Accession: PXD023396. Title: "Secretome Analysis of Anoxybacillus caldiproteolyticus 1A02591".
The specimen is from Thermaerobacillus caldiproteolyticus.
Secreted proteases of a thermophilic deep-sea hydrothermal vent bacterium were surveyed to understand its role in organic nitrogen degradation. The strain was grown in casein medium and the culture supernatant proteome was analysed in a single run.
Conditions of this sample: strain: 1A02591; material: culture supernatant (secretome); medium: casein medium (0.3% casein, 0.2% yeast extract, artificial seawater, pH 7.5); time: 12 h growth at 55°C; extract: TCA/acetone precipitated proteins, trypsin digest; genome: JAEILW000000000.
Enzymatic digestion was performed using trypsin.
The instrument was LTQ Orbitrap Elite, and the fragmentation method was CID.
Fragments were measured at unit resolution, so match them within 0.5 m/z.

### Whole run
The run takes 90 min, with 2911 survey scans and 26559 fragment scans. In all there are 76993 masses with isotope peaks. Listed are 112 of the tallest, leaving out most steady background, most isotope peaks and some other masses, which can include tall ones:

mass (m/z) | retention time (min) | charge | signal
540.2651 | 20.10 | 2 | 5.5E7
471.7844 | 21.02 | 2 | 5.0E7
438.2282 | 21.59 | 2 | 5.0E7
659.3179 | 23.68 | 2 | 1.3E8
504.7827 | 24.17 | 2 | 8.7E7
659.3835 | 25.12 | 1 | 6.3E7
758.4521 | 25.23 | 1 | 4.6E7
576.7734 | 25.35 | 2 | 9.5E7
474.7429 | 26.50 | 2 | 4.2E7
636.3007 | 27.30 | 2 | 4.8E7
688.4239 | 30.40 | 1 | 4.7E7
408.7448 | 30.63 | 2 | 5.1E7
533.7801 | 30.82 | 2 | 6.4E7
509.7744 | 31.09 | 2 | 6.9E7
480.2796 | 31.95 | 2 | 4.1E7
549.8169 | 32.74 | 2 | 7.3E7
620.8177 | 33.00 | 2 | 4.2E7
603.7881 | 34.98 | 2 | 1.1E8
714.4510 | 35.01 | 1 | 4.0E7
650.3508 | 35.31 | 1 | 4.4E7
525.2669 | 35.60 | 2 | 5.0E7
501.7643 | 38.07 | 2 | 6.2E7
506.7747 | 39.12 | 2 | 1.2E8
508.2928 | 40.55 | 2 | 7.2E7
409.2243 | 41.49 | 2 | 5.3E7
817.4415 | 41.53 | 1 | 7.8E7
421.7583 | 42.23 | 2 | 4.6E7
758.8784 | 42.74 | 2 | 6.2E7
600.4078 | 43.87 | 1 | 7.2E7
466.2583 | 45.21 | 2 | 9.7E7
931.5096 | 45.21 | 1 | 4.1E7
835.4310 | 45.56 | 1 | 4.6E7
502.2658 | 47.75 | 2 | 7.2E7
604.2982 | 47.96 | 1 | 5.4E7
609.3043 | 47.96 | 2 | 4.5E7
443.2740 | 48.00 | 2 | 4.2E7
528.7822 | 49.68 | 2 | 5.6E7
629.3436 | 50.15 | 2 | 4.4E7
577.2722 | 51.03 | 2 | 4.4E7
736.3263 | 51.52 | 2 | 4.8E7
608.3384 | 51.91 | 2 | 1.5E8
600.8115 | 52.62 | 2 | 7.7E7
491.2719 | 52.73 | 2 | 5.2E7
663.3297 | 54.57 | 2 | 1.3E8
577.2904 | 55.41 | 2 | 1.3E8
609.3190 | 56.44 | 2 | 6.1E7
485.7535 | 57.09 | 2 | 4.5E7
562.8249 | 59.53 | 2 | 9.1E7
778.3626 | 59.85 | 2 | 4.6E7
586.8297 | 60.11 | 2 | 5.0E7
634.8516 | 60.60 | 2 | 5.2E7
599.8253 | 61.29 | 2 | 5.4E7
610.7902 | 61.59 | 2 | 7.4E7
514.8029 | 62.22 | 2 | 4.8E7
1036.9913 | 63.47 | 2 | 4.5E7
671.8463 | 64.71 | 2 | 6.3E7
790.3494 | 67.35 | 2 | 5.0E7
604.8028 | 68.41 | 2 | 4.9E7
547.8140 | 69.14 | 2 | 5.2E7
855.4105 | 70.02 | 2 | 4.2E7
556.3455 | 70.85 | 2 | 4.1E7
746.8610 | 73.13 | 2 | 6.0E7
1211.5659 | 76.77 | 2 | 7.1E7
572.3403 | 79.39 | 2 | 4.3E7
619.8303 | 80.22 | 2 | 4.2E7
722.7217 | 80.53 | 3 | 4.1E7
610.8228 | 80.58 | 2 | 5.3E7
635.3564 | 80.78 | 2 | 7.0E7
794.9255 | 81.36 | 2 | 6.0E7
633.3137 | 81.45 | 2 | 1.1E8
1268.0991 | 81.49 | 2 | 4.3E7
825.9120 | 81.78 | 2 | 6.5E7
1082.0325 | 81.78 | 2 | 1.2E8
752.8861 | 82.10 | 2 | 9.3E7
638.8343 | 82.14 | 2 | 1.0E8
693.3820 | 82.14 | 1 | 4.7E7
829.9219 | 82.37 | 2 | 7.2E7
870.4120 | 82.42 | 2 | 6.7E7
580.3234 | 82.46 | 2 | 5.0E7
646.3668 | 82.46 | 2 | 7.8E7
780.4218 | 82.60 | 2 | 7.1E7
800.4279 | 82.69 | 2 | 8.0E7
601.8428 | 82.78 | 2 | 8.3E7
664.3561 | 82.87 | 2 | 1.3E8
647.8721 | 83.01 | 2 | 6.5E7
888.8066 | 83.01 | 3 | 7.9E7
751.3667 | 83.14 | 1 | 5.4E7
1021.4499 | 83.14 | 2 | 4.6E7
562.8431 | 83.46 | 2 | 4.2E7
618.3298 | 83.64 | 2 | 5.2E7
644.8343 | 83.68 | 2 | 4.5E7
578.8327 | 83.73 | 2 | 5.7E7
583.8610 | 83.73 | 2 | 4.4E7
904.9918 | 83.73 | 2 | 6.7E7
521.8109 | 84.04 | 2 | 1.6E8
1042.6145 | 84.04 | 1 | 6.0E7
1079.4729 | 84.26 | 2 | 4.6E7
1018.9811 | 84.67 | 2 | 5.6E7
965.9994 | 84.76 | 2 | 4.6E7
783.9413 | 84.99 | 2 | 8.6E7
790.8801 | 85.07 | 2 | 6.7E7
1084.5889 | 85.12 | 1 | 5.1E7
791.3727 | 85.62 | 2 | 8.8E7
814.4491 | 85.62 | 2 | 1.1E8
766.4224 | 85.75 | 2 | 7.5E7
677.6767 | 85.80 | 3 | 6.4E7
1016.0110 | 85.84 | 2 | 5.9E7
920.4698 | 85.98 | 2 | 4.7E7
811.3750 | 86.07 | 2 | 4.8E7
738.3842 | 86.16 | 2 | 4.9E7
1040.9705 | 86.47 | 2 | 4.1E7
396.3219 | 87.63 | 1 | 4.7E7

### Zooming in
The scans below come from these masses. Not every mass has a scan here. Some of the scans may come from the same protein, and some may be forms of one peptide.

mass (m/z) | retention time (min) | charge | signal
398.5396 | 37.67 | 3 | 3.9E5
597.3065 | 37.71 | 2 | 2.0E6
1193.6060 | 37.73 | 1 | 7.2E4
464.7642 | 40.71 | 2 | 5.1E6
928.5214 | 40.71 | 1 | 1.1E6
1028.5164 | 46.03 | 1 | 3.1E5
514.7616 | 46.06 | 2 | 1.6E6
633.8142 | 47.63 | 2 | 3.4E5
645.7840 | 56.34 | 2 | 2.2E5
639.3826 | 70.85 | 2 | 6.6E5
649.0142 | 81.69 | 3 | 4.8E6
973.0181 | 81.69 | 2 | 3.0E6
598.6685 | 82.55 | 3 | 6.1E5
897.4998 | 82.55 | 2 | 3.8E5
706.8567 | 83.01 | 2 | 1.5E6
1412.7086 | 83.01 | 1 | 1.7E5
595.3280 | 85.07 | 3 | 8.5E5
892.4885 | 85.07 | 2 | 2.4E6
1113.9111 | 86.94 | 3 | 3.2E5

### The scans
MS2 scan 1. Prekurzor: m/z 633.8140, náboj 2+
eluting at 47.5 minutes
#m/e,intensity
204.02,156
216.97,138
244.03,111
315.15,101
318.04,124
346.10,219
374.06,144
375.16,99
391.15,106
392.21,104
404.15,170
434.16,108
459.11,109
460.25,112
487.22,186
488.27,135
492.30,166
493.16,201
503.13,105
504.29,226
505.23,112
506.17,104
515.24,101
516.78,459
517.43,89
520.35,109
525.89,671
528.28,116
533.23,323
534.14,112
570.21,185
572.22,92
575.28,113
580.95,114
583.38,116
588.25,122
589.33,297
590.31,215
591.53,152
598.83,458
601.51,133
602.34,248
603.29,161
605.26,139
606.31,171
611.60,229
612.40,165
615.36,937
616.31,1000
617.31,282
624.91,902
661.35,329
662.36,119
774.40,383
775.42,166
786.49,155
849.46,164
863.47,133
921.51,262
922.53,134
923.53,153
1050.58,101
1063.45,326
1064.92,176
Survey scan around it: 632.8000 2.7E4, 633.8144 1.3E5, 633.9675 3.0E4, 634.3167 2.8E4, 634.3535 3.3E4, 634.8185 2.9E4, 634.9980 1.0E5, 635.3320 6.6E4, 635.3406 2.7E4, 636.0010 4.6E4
Fragment annotation:
204.02 → y2 +GK
404.15 → y4 +AE
533.23 → y5 +E
661.35 → y6 +K
774.40 → y7 +L
921.51 → y8 +F
1050.58 → y9 +E
525.89 → y9²⁺
583.38 → y10²⁺ +D
216.97 → b2 +TD
346.10 → b3 +E
493.16 → b4 +F
606.31 → b5 +L
863.47 → b7 +KE
1063.45 → b9 +AE
315.15 → y3-H2O
515.24 → y5-H2O
516.78 → y9-H2O²⁺
588.25 → b5-H2O
318.04 → a3
624.91 → precursor-H2O²⁺
534.14 → y5 isotope
662.36 → y6 isotope
775.42 → y7 isotope
922.53 → y8 isotope
Putative peptide: TDEFLKEAEGK [very strong]
Source protein: 6-phosphogluconate dehydrogenase, decarboxylating (HNR31_000106, A0A7W0BYS0, Thermaerobacillus caldiproteolyticus)

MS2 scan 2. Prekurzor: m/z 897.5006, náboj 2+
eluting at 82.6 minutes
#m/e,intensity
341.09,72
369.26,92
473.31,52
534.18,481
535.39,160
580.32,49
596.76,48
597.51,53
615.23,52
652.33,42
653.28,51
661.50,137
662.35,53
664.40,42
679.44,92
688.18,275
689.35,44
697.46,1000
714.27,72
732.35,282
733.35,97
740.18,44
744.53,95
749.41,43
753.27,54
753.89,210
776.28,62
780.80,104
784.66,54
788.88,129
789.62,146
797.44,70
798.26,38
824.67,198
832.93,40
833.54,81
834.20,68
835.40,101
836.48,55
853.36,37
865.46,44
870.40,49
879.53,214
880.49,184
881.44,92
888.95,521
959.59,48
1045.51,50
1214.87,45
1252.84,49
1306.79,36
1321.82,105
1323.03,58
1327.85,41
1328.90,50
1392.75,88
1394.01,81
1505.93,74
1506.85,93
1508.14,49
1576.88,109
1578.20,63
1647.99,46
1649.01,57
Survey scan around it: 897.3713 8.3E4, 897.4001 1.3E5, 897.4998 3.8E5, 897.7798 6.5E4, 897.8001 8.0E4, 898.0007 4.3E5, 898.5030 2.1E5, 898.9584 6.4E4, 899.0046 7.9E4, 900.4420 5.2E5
Fragment annotation:
473.31 → y5
749.41 → y7 +FE
959.59 → y9 +PI
1214.87 → y11 +VR
1327.85 → y12 +L
664.40 → y12²⁺
797.44 → y14²⁺ +HE
832.93 → y15²⁺ +A
580.32 → b5
679.44 → b6 +V
835.40 → b7 +R
1045.51 → b9 +PI
1321.82 → b11 +FE
1392.75 → b12 +A
1505.93 → b13 +I
1576.88 → b14 +A
732.35 → y7-NH3
661.50 → b6-H2O or b11²⁺
888.95 → precursor-H2O²⁺
733.35 → y7-NH3 isotope
836.48 → b7 isotope
Putative peptide: EAHELVRPIFEAIAAK [very strong]
Source protein: 6-phosphogluconate dehydrogenase, decarboxylating (HNR31_000106, A0A7W0BYS0, Thermaerobacillus caldiproteolyticus)

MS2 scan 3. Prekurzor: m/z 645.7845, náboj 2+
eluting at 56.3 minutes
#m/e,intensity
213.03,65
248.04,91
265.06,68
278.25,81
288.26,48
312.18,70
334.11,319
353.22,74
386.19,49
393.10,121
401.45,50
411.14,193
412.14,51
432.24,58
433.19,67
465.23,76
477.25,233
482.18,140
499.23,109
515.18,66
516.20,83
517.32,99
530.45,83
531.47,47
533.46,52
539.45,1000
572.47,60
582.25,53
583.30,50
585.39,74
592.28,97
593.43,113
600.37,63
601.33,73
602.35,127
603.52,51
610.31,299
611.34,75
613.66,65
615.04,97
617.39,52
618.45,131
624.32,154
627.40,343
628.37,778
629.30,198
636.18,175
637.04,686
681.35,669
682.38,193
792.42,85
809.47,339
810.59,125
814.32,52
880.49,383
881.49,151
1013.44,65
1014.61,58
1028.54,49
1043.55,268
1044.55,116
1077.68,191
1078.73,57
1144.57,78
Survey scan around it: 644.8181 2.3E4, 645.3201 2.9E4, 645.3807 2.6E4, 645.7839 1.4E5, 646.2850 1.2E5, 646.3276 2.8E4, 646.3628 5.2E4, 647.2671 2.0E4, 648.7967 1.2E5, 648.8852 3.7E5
Fragment annotation:
278.25 → y2 +MK
477.25 → y4 +AQ
624.32 → y5 +F
681.35 → y6 +G
809.47 → y7 +Q
880.49 → y8 +A
1043.55 → y9 +Y
248.04 → b2 +C[+57.0215]S
411.14 → b3 +Y
482.18 → b4 +A
610.31 → b5 +Q
814.32 → b7 +GF
1013.44 → b9 +AQ
1144.57 → b10 +M
792.42 → y7-NH3
393.10 → b3-H2O
592.28 → b5-H2O
582.25 → a5
637.04 → precursor-H2O²⁺
412.14 → b3 isotope
611.34 → b5 isotope
682.38 → y6 isotope
810.59 → y7 isotope
881.49 → y8 isotope
1044.55 → y9 isotope
Putative peptide: C[+57.0215]SYAQGFAQMK [very strong]
Source protein: 6-phosphogluconate dehydrogenase, decarboxylating (HNR31_000106, A0A7W0BYS0, Thermaerobacillus caldiproteolyticus)

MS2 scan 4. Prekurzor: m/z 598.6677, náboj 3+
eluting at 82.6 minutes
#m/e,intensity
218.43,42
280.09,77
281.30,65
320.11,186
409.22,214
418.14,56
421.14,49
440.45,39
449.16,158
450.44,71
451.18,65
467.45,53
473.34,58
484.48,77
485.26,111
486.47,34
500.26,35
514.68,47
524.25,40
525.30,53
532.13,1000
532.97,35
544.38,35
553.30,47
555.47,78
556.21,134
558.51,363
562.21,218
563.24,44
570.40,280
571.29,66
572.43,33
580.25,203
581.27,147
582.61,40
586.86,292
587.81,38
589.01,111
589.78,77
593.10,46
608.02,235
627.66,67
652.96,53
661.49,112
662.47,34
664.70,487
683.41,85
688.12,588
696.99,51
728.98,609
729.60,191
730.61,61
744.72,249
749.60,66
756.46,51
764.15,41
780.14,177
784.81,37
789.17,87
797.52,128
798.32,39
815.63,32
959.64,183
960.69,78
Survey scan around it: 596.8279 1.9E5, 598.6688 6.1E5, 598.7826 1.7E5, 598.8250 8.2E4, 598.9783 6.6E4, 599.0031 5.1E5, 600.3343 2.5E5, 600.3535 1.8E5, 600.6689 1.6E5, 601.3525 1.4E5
Same neutral mass as scan 2, in a different charge state and at about the same time. Shared peaks include scan 2's b5, y5, y7, y9, y12²⁺ and y14²⁺.
Fragment annotation:
473.34 → y5
749.60 → y7 +FE
959.64 → y9 +PI
558.51 → y10²⁺ +R
608.02 → y11²⁺ +V
664.70 → y12²⁺ +L
728.98 → y13²⁺ +E
797.52 → y14²⁺ +H
532.13 → y14³⁺
580.25 → b5
661.49 → b11²⁺
696.99 → b12²⁺ +A
789.17 → b14²⁺ +IA
320.11 → b3-H2O
449.16 → b4-H2O
562.21 → b5-H2O
688.12 → b12-H2O²⁺
780.14 → b14-H2O²⁺
563.24 → b5-H2O isotope
960.69 → y9 isotope
Putative peptide: EAHELVRPIFEAIAAK [very strong]
Source protein: 6-phosphogluconate dehydrogenase, decarboxylating (HNR31_000106, A0A7W0BYS0, Thermaerobacillus caldiproteolyticus)

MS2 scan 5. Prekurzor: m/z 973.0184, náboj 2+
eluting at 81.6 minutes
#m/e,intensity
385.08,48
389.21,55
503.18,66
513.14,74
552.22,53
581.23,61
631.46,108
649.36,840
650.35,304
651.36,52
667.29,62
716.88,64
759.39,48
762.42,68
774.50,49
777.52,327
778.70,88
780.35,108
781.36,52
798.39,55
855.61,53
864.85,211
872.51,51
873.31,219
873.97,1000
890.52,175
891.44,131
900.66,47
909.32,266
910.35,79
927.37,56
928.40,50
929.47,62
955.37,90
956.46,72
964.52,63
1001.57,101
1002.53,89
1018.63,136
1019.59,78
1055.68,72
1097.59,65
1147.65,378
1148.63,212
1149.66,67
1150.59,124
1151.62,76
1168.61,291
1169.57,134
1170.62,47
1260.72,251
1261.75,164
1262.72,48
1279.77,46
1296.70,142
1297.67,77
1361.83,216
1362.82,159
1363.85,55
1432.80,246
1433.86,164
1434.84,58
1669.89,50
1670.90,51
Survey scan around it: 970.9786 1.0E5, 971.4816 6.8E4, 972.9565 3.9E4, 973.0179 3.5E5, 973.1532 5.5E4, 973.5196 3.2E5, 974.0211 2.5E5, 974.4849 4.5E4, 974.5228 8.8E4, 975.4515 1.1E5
Fragment annotation:
389.21 → y3 +LEK
552.22 → y4 +Y
649.36 → y5 +P
777.52 → y6 +K
890.52 → y7 +L
1018.63 → y8 +Q
1147.65 → y9 +E
1260.72 → y10 +I
1361.83 → y11 +T
1432.80 → y12 +A
716.88 → y12²⁺
774.50 → y13²⁺ +D
513.14 → b6
798.39 → b9 +ATI
927.37 → b10 +E
1168.61 → b12 +QL
1296.70 → b13 +K
1669.89 → b16 +PYL
759.39 → y6-H2O
872.51 → y7-H2O
1001.57 → y8-NH3
667.29 → b8-H2O
780.35 → b9-H2O
1150.59 → b12-H2O
1279.77 → b13-NH3
909.32 → y16²⁺ or b10-H2O
650.35 → y5 isotope
778.70 → y6 isotope
781.36 → b9-H2O isotope
1019.59 → y8 isotope
1148.63 → y9 isotope
1169.57 → b12 isotope
1261.75 → y10 isotope
1297.67 → b13 isotope
1362.82 → y11 isotope
1433.86 → y12 isotope
1670.90 → b16 isotope
Putative peptide: AGAPTDATIEQLKPYLEK [very strong]
Source protein: 6-phosphogluconate dehydrogenase, decarboxylating (HNR31_000106, A0A7W0BYS0, Thermaerobacillus caldiproteolyticus)

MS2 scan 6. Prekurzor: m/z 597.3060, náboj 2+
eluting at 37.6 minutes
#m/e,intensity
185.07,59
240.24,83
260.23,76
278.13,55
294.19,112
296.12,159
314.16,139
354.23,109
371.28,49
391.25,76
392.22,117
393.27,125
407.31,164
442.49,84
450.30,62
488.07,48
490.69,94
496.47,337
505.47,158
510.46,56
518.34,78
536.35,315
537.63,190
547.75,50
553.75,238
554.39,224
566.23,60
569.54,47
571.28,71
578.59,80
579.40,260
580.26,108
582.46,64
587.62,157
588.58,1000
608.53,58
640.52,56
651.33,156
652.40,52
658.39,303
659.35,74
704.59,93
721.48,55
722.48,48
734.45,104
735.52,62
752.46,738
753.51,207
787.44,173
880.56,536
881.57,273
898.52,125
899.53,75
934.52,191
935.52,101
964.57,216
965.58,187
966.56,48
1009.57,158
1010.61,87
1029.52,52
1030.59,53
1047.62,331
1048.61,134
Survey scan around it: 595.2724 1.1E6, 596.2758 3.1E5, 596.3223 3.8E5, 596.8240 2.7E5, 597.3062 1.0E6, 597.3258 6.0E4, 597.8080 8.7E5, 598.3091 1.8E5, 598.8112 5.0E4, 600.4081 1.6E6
Fragment annotation:
260.23 → y2 +LK
407.31 → y3 +F
536.35 → y4 +E
651.33 → y5 +D
752.46 → y6 +T
880.56 → y7 +K
1009.57 → y8 +E
505.47 → y8²⁺
185.07 → b2 +SP
314.16 → b3 +E
658.39 → b6 +KTD
787.44 → b7 +E
934.52 → b8 +F
1047.62 → b9 +L
518.34 → y4-H2O
734.45 → y6-H2O
496.47 → y8-H2O²⁺
296.12 → b3-H2O
640.52 → b6-H2O
1029.52 → b9-H2O
1030.59 → b9-NH3
588.58 → precursor-H2O²⁺
652.40 → y5 isotope
659.35 → b6 isotope
753.51 → y6 isotope
881.57 → y7 isotope
935.52 → b8 isotope
1010.61 → y8 isotope
1048.61 → b9 isotope
Putative peptide: SPEKTDEFLK [very strong]
Source protein: 6-phosphogluconate dehydrogenase, decarboxylating (HNR31_000106, A0A7W0BYS0, Thermaerobacillus caldiproteolyticus)

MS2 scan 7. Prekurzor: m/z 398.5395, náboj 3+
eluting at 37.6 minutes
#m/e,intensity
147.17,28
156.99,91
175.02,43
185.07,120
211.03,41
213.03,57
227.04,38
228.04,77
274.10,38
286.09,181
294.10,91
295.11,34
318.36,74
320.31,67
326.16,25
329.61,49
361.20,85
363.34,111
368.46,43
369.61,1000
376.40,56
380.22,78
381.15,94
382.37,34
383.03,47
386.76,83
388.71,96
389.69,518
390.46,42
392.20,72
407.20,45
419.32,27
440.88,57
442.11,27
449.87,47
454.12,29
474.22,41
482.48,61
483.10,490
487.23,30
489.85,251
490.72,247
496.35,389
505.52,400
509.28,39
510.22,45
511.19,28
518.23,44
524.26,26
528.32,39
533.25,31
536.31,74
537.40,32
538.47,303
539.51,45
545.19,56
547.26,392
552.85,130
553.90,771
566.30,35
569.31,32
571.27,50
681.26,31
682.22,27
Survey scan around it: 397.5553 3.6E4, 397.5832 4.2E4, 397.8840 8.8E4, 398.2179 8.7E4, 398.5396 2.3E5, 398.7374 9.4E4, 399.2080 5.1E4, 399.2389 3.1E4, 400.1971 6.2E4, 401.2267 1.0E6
Same neutral mass as scan 6, in a different charge state and at about the same time. Shared peaks include scan 6's b2, y3, y4 and y8²⁺.
Fragment annotation:
147.17 → y1 +K
407.20 → y3 +FL
536.31 → y4 +E
505.52 → y8²⁺
553.90 → y9²⁺ +P
369.61 → y9³⁺
185.07 → b2 +SP
156.99 → a2
286.09 → a3
537.40 → y4 isotope
Putative peptide: SPEKTDEFLK [very strong]
Source protein: 6-phosphogluconate dehydrogenase, decarboxylating (HNR31_000106, A0A7W0BYS0, Thermaerobacillus caldiproteolyticus)

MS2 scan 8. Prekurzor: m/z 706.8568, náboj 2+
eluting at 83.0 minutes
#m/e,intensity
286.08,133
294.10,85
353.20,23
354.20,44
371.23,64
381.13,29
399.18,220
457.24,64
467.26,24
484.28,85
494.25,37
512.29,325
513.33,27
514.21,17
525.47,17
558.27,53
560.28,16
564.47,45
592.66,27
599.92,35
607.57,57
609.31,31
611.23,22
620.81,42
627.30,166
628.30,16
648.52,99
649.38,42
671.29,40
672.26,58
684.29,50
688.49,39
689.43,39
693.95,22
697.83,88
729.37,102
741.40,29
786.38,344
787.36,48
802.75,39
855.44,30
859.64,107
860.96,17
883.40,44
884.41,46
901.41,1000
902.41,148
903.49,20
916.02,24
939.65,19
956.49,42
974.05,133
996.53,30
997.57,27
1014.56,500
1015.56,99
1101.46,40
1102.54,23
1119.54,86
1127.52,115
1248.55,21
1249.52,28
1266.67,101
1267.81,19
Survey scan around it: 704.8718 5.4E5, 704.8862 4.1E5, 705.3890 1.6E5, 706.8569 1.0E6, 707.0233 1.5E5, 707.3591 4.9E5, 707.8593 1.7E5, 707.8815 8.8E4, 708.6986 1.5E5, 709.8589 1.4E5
Fragment annotation:
294.10 → y2 +FK
457.24 → y3 +Y
558.27 → y4 +T
672.26 → y5 +N
729.37 → y6 +G
786.38 → y7 +G
901.41 → y8 +D
1014.56 → y9 +I
1127.52 → y10 +L
564.47 → y10²⁺
620.81 → y11²⁺ +I
286.08 → b3 +GDI
399.18 → b4 +L
512.29 → b5 +I
627.30 → b6 +D
684.29 → b7 +G
741.40 → b8 +G
855.44 → b9 +N
956.49 → b10 +T
1119.54 → b11 +Y
1266.67 → b12 +F
883.40 → y8-H2O
884.41 → y8-NH3
996.53 → y9-H2O
381.13 → b4-H2O
494.25 → b5-H2O
609.31 → b6-H2O
1101.46 → b11-H2O
1248.55 → b12-H2O
1249.52 → b12-NH3
371.23 → a4
484.28 → a5
697.83 → precursor-H2O²⁺
513.33 → b5 isotope
628.30 → b6 isotope
787.36 → y7 isotope
902.41 → y8 isotope
1015.56 → y9 isotope
1267.81 → b12 isotope
Putative peptide: GDILIDGGNTYFK [very strong]
Source protein: 6-phosphogluconate dehydrogenase, decarboxylating (HNR31_000106, A0A7W0BYS0, Thermaerobacillus caldiproteolyticus)

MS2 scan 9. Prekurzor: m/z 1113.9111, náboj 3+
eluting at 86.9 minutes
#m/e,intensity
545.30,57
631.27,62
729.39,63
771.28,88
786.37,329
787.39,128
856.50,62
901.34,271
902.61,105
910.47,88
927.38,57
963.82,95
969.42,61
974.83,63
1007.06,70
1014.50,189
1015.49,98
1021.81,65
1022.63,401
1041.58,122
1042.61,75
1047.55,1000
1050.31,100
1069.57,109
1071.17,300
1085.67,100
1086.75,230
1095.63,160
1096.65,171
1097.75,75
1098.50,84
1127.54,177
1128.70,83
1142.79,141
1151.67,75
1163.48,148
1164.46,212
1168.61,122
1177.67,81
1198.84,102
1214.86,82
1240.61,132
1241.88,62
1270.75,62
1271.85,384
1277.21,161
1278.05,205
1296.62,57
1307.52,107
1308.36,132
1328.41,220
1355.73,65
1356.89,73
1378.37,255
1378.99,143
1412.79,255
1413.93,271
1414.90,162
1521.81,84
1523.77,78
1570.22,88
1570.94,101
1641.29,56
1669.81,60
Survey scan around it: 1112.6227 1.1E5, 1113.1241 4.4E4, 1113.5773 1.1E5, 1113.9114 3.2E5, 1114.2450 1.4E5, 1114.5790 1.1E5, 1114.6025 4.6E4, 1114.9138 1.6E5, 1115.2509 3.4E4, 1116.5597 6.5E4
Fragment annotation:
729.39 → y6
786.37 → y7 +G
901.34 → y8 +D
1014.50 → y9 +I
1127.54 → y10 +L
1240.61 → y11 +I
1355.73 → y12 +D
1412.79 → y13 +G
1142.79 → y20²⁺
1378.37 → y24²⁺
1413.93 → y25²⁺ +A
1521.81 → y27²⁺ +TD
1570.22 → y28²⁺ +P
1047.55 → y28³⁺
1071.17 → y29³⁺ +A
927.38 → b10
1168.61 → b12 +QL
1296.62 → b13 +K
1050.31 → b20²⁺
1163.48 → b22²⁺ +IL
1277.21 → b24²⁺ +ID
1151.67 → b12-NH3
787.39 → y7 isotope
1015.49 → y9 isotope
1128.70 → y10 isotope
Putative peptide: AGAPTDATIEQLKPYLEKGDILIDGGNTYFK with an M+1 precursor [very strong]
Source protein: 6-phosphogluconate dehydrogenase, decarboxylating (HNR31_000106, A0A7W0BYS0, Thermaerobacillus caldiproteolyticus)

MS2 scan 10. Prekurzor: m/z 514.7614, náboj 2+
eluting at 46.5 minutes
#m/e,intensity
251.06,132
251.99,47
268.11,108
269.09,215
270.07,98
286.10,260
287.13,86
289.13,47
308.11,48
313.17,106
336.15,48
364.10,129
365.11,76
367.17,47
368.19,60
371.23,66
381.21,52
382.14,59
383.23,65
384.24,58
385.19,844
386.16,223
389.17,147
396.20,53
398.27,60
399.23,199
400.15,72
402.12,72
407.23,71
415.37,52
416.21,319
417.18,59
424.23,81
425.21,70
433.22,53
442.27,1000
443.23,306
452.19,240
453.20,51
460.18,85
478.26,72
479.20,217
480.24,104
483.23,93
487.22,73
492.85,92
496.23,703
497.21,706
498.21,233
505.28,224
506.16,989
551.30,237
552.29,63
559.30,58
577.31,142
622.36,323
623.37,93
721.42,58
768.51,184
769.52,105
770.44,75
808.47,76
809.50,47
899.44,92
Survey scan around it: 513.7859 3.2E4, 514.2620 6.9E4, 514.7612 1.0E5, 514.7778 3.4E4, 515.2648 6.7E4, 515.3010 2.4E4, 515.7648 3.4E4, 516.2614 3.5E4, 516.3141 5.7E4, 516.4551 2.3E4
Fragment annotation:
289.13 → y2 +NR
452.19 → y3 +Y
551.30 → y4 +V
622.36 → y5 +A
721.42 → y6 +V
808.47 → y7 +S
308.11 → b3 +GYS
407.23 → b4 +V
478.26 → b5 +A
577.31 → b6 +V
389.17 → b4-H2O
460.18 → b5-H2O
559.30 → b6-H2O
506.16 → precursor-H2O²⁺
453.20 → y3 isotope
552.29 → y4 isotope
623.37 → y5 isotope
809.50 → y7 isotope
Putative peptide: GYSVAVYNR [very strong]
Source protein: 6-phosphogluconate dehydrogenase, decarboxylating (HNR31_000106, A0A7W0BYS0, Thermaerobacillus caldiproteolyticus)

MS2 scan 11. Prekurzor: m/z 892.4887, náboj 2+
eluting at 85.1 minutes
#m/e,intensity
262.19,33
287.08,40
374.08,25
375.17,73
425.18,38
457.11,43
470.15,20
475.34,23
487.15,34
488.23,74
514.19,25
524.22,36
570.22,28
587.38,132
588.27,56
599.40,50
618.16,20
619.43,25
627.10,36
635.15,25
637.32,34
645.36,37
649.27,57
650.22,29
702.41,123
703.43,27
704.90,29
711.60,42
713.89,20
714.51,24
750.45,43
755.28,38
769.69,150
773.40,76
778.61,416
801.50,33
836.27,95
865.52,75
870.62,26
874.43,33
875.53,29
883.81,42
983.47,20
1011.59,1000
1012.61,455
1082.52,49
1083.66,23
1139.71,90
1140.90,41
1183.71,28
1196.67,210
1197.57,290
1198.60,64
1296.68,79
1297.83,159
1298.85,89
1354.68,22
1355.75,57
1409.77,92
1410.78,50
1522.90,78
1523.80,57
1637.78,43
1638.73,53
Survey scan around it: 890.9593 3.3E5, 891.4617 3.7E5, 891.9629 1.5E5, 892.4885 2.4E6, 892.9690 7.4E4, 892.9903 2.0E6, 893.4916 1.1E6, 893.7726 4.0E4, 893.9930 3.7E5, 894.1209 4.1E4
Fragment annotation:
262.19 → y2 +DK
375.17 → y3 +L
488.23 → y4 +I
587.38 → y5 +V
702.41 → y6 +D
801.50 → y7 +V
1011.59 → y9 +PL
1139.71 → y10 +K
1196.67 → y11 +G
1297.83 → y12 +T
713.89 → y13²⁺ +E
778.61 → y14²⁺ +E
836.27 → y15²⁺ +D
487.15 → b4
588.27 → b5 +T
645.36 → b6 +G
773.40 → b7 +K
983.47 → b9 +PL
1082.52 → b10 +V
1197.57 → b11 +D
1296.68 → b12 +V
1409.77 → b13 +I
1522.90 → b14 +L
1637.78 → b15 +D
769.69 → y14-H2O²⁺
470.15 → b4-NH3
570.22 → b5-H2O
755.28 → b7-H2O
703.43 → y6 isotope
1012.61 → y9 isotope
1083.66 → b10 isotope
1140.90 → y10 isotope
1198.60 → b11 isotope
1298.85 → y12 isotope
1410.78 → b13 isotope
1523.80 → b14 isotope
1638.73 → b15 isotope
Putative peptide: IDEETGKPLVDVILDK [very strong]
Source protein: 6-phosphogluconate dehydrogenase, decarboxylating (HNR31_000106, A0A7W0BYS0, Thermaerobacillus caldiproteolyticus)

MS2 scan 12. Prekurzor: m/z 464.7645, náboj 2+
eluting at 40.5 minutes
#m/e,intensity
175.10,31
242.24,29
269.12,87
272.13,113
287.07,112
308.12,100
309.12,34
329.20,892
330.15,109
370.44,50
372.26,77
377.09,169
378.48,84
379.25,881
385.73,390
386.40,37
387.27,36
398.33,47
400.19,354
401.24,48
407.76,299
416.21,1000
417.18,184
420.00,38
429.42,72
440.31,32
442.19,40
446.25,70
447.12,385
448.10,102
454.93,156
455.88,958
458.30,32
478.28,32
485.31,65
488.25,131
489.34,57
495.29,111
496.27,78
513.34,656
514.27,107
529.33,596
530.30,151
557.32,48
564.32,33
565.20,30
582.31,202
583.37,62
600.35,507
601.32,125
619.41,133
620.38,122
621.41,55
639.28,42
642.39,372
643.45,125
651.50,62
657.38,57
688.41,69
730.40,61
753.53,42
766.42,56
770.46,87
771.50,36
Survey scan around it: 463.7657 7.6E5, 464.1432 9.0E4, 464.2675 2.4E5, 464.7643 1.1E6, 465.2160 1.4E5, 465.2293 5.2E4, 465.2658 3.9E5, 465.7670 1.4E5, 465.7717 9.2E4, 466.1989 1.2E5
Fragment annotation:
175.10 → y1 +R
272.13 → y2 +P
329.20 → y3 +G
416.21 → y4 +S
529.33 → y5 +L
642.39 → y6 +L
770.46 → y7 +Q
385.73 → y7²⁺
287.07 → b3 +ASQ
400.19 → b4 +L
513.34 → b5 +L
600.35 → b6 +S
657.38 → b7 +G
753.53 → y7-NH3
269.12 → b3-H2O
495.29 → b5-H2O
582.31 → b6-H2O
639.28 → b7-H2O
372.26 → a4
485.31 → a5
455.88 → precursor-H2O²⁺
401.24 → b4 isotope
417.18 → y4 isotope
514.27 → b5 isotope
530.30 → y5 isotope
601.32 → b6 isotope
643.45 → y6 isotope
771.50 → y7 isotope
Putative peptide: ASQLLSGPR [very strong]
Source protein: 6-phosphogluconate dehydrogenase, decarboxylating (HNR31_000106, A0A7W0BYS0, Thermaerobacillus caldiproteolyticus)

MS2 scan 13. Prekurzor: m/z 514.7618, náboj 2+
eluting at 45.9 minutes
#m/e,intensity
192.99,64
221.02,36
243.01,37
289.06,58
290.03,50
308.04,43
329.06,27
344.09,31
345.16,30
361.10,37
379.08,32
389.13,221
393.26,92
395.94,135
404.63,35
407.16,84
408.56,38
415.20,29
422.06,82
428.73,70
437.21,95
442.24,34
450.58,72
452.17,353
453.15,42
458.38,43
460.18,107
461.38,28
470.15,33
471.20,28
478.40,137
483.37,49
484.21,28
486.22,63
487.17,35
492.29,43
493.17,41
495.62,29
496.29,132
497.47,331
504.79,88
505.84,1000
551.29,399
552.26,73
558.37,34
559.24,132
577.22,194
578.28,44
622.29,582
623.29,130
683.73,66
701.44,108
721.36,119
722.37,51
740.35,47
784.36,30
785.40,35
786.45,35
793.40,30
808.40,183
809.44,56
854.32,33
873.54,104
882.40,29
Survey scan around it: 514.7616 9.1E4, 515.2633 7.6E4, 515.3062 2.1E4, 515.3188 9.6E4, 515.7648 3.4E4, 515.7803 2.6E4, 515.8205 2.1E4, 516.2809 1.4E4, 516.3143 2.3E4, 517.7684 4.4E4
Same precursor as scan 10. Recurring here: that scan's b4, b6, y2, y3, y4, y5, y6 and y7.
Fragment annotation:
289.06 → y2 +NR
452.17 → y3 +Y
551.29 → y4 +V
622.29 → y5 +A
721.36 → y6 +V
808.40 → y7 +S
486.22 → y8²⁺ +Y
221.02 → b2 +GY
308.04 → b3 +S
407.16 → b4 +V
577.22 → b6 +AV
740.35 → b7 +Y
854.32 → b8 +N
389.13 → b4-H2O
460.18 → b5-H2O
559.24 → b6-H2O
192.99 → a2
505.84 → precursor-H2O²⁺
453.15 → y3 isotope
552.26 → y4 isotope
578.28 → b6 isotope
623.29 → y5 isotope
809.44 → y7 isotope
Putative peptide: GYSVAVYNR [very strong]
Source protein: 6-phosphogluconate dehydrogenase, decarboxylating (HNR31_000106, A0A7W0BYS0, Thermaerobacillus caldiproteolyticus)

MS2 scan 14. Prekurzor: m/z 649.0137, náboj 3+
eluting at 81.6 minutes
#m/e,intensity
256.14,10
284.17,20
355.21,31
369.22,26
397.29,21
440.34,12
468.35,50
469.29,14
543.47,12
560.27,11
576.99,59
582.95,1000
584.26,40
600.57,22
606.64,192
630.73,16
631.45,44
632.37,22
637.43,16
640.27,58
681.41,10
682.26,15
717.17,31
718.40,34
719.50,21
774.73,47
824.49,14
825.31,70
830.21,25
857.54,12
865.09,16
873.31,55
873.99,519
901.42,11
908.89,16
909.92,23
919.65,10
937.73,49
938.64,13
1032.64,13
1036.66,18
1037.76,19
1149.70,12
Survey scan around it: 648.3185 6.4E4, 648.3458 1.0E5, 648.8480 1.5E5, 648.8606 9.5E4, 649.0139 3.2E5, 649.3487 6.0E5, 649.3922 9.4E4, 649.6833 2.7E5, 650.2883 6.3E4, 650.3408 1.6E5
Fragment annotation:
717.17 → y12²⁺
774.73 → y13²⁺ +D
825.31 → y14²⁺ +T
582.95 → y15³⁺ +P
606.64 → y16³⁺ +A
937.73 → y17²⁺ +G
584.26 → b7
Putative peptide: AGAPTDATIEQLKPYLEK [strong]
Source protein: 6-phosphogluconate dehydrogenase, decarboxylating (HNR31_000106, A0A7W0BYS0, Thermaerobacillus caldiproteolyticus)

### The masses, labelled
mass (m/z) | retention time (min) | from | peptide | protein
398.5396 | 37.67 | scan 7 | SPEKTDEFLK | 6-phosphogluconate dehydrogenase, decarboxylating (A0A7W0BYS0)
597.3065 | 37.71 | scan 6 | SPEKTDEFLK | 6-phosphogluconate dehydrogenase, decarboxylating (A0A7W0BYS0)
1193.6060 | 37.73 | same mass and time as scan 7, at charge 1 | SPEKTDEFLK | 6-phosphogluconate dehydrogenase, decarboxylating (A0A7W0BYS0)
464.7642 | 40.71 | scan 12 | ASQLLSGPR | 6-phosphogluconate dehydrogenase, decarboxylating (A0A7W0BYS0)
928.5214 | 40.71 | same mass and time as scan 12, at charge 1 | ASQLLSGPR | 6-phosphogluconate dehydrogenase, decarboxylating (A0A7W0BYS0)
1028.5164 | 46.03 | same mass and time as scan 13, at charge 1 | GYSVAVYNR | 6-phosphogluconate dehydrogenase, decarboxylating (A0A7W0BYS0)
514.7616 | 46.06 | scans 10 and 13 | GYSVAVYNR | 6-phosphogluconate dehydrogenase, decarboxylating (A0A7W0BYS0)
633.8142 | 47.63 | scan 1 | TDEFLKEAEGK | 6-phosphogluconate dehydrogenase, decarboxylating (A0A7W0BYS0)
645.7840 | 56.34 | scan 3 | C[+57.0215]SYAQGFAQMK | 6-phosphogluconate dehydrogenase, decarboxylating (A0A7W0BYS0)
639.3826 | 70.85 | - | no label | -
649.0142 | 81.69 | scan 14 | AGAPTDATIEQLKPYLEK | 6-phosphogluconate dehydrogenase, decarboxylating (A0A7W0BYS0)
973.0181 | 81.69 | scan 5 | AGAPTDATIEQLKPYLEK | 6-phosphogluconate dehydrogenase, decarboxylating (A0A7W0BYS0)
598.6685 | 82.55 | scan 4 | EAHELVRPIFEAIAAK | 6-phosphogluconate dehydrogenase, decarboxylating (A0A7W0BYS0)
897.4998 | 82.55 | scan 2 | EAHELVRPIFEAIAAK | 6-phosphogluconate dehydrogenase, decarboxylating (A0A7W0BYS0)
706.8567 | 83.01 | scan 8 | GDILIDGGNTYFK | 6-phosphogluconate dehydrogenase, decarboxylating (A0A7W0BYS0)
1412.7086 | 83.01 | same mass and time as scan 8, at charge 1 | GDILIDGGNTYFK | 6-phosphogluconate dehydrogenase, decarboxylating (A0A7W0BYS0)
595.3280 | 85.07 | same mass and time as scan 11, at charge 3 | IDEETGKPLVDVILDK | 6-phosphogluconate dehydrogenase, decarboxylating (A0A7W0BYS0)
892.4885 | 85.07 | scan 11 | IDEETGKPLVDVILDK | 6-phosphogluconate dehydrogenase, decarboxylating (A0A7W0BYS0)
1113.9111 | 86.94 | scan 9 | AGAPTDATIEQLKPYLEKGDILIDGGNTYFK with an M+1 precursor | 6-phosphogluconate dehydrogenase, decarboxylating (A0A7W0BYS0)

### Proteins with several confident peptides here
- Scans 1, 2, 3, 4, 5, 6, 7, 8, 9, 10, 11, 12, 13 and 14: 10 peptides of 6-phosphogluconate dehydrogenase, decarboxylating (HNR31_000106, A0A7W0BYS0, Thermaerobacillus caldiproteolyticus). These scans cover residues 26-49, 76-106, 147-162, 241-256, 299-307 and 332-342 of its 470 residues.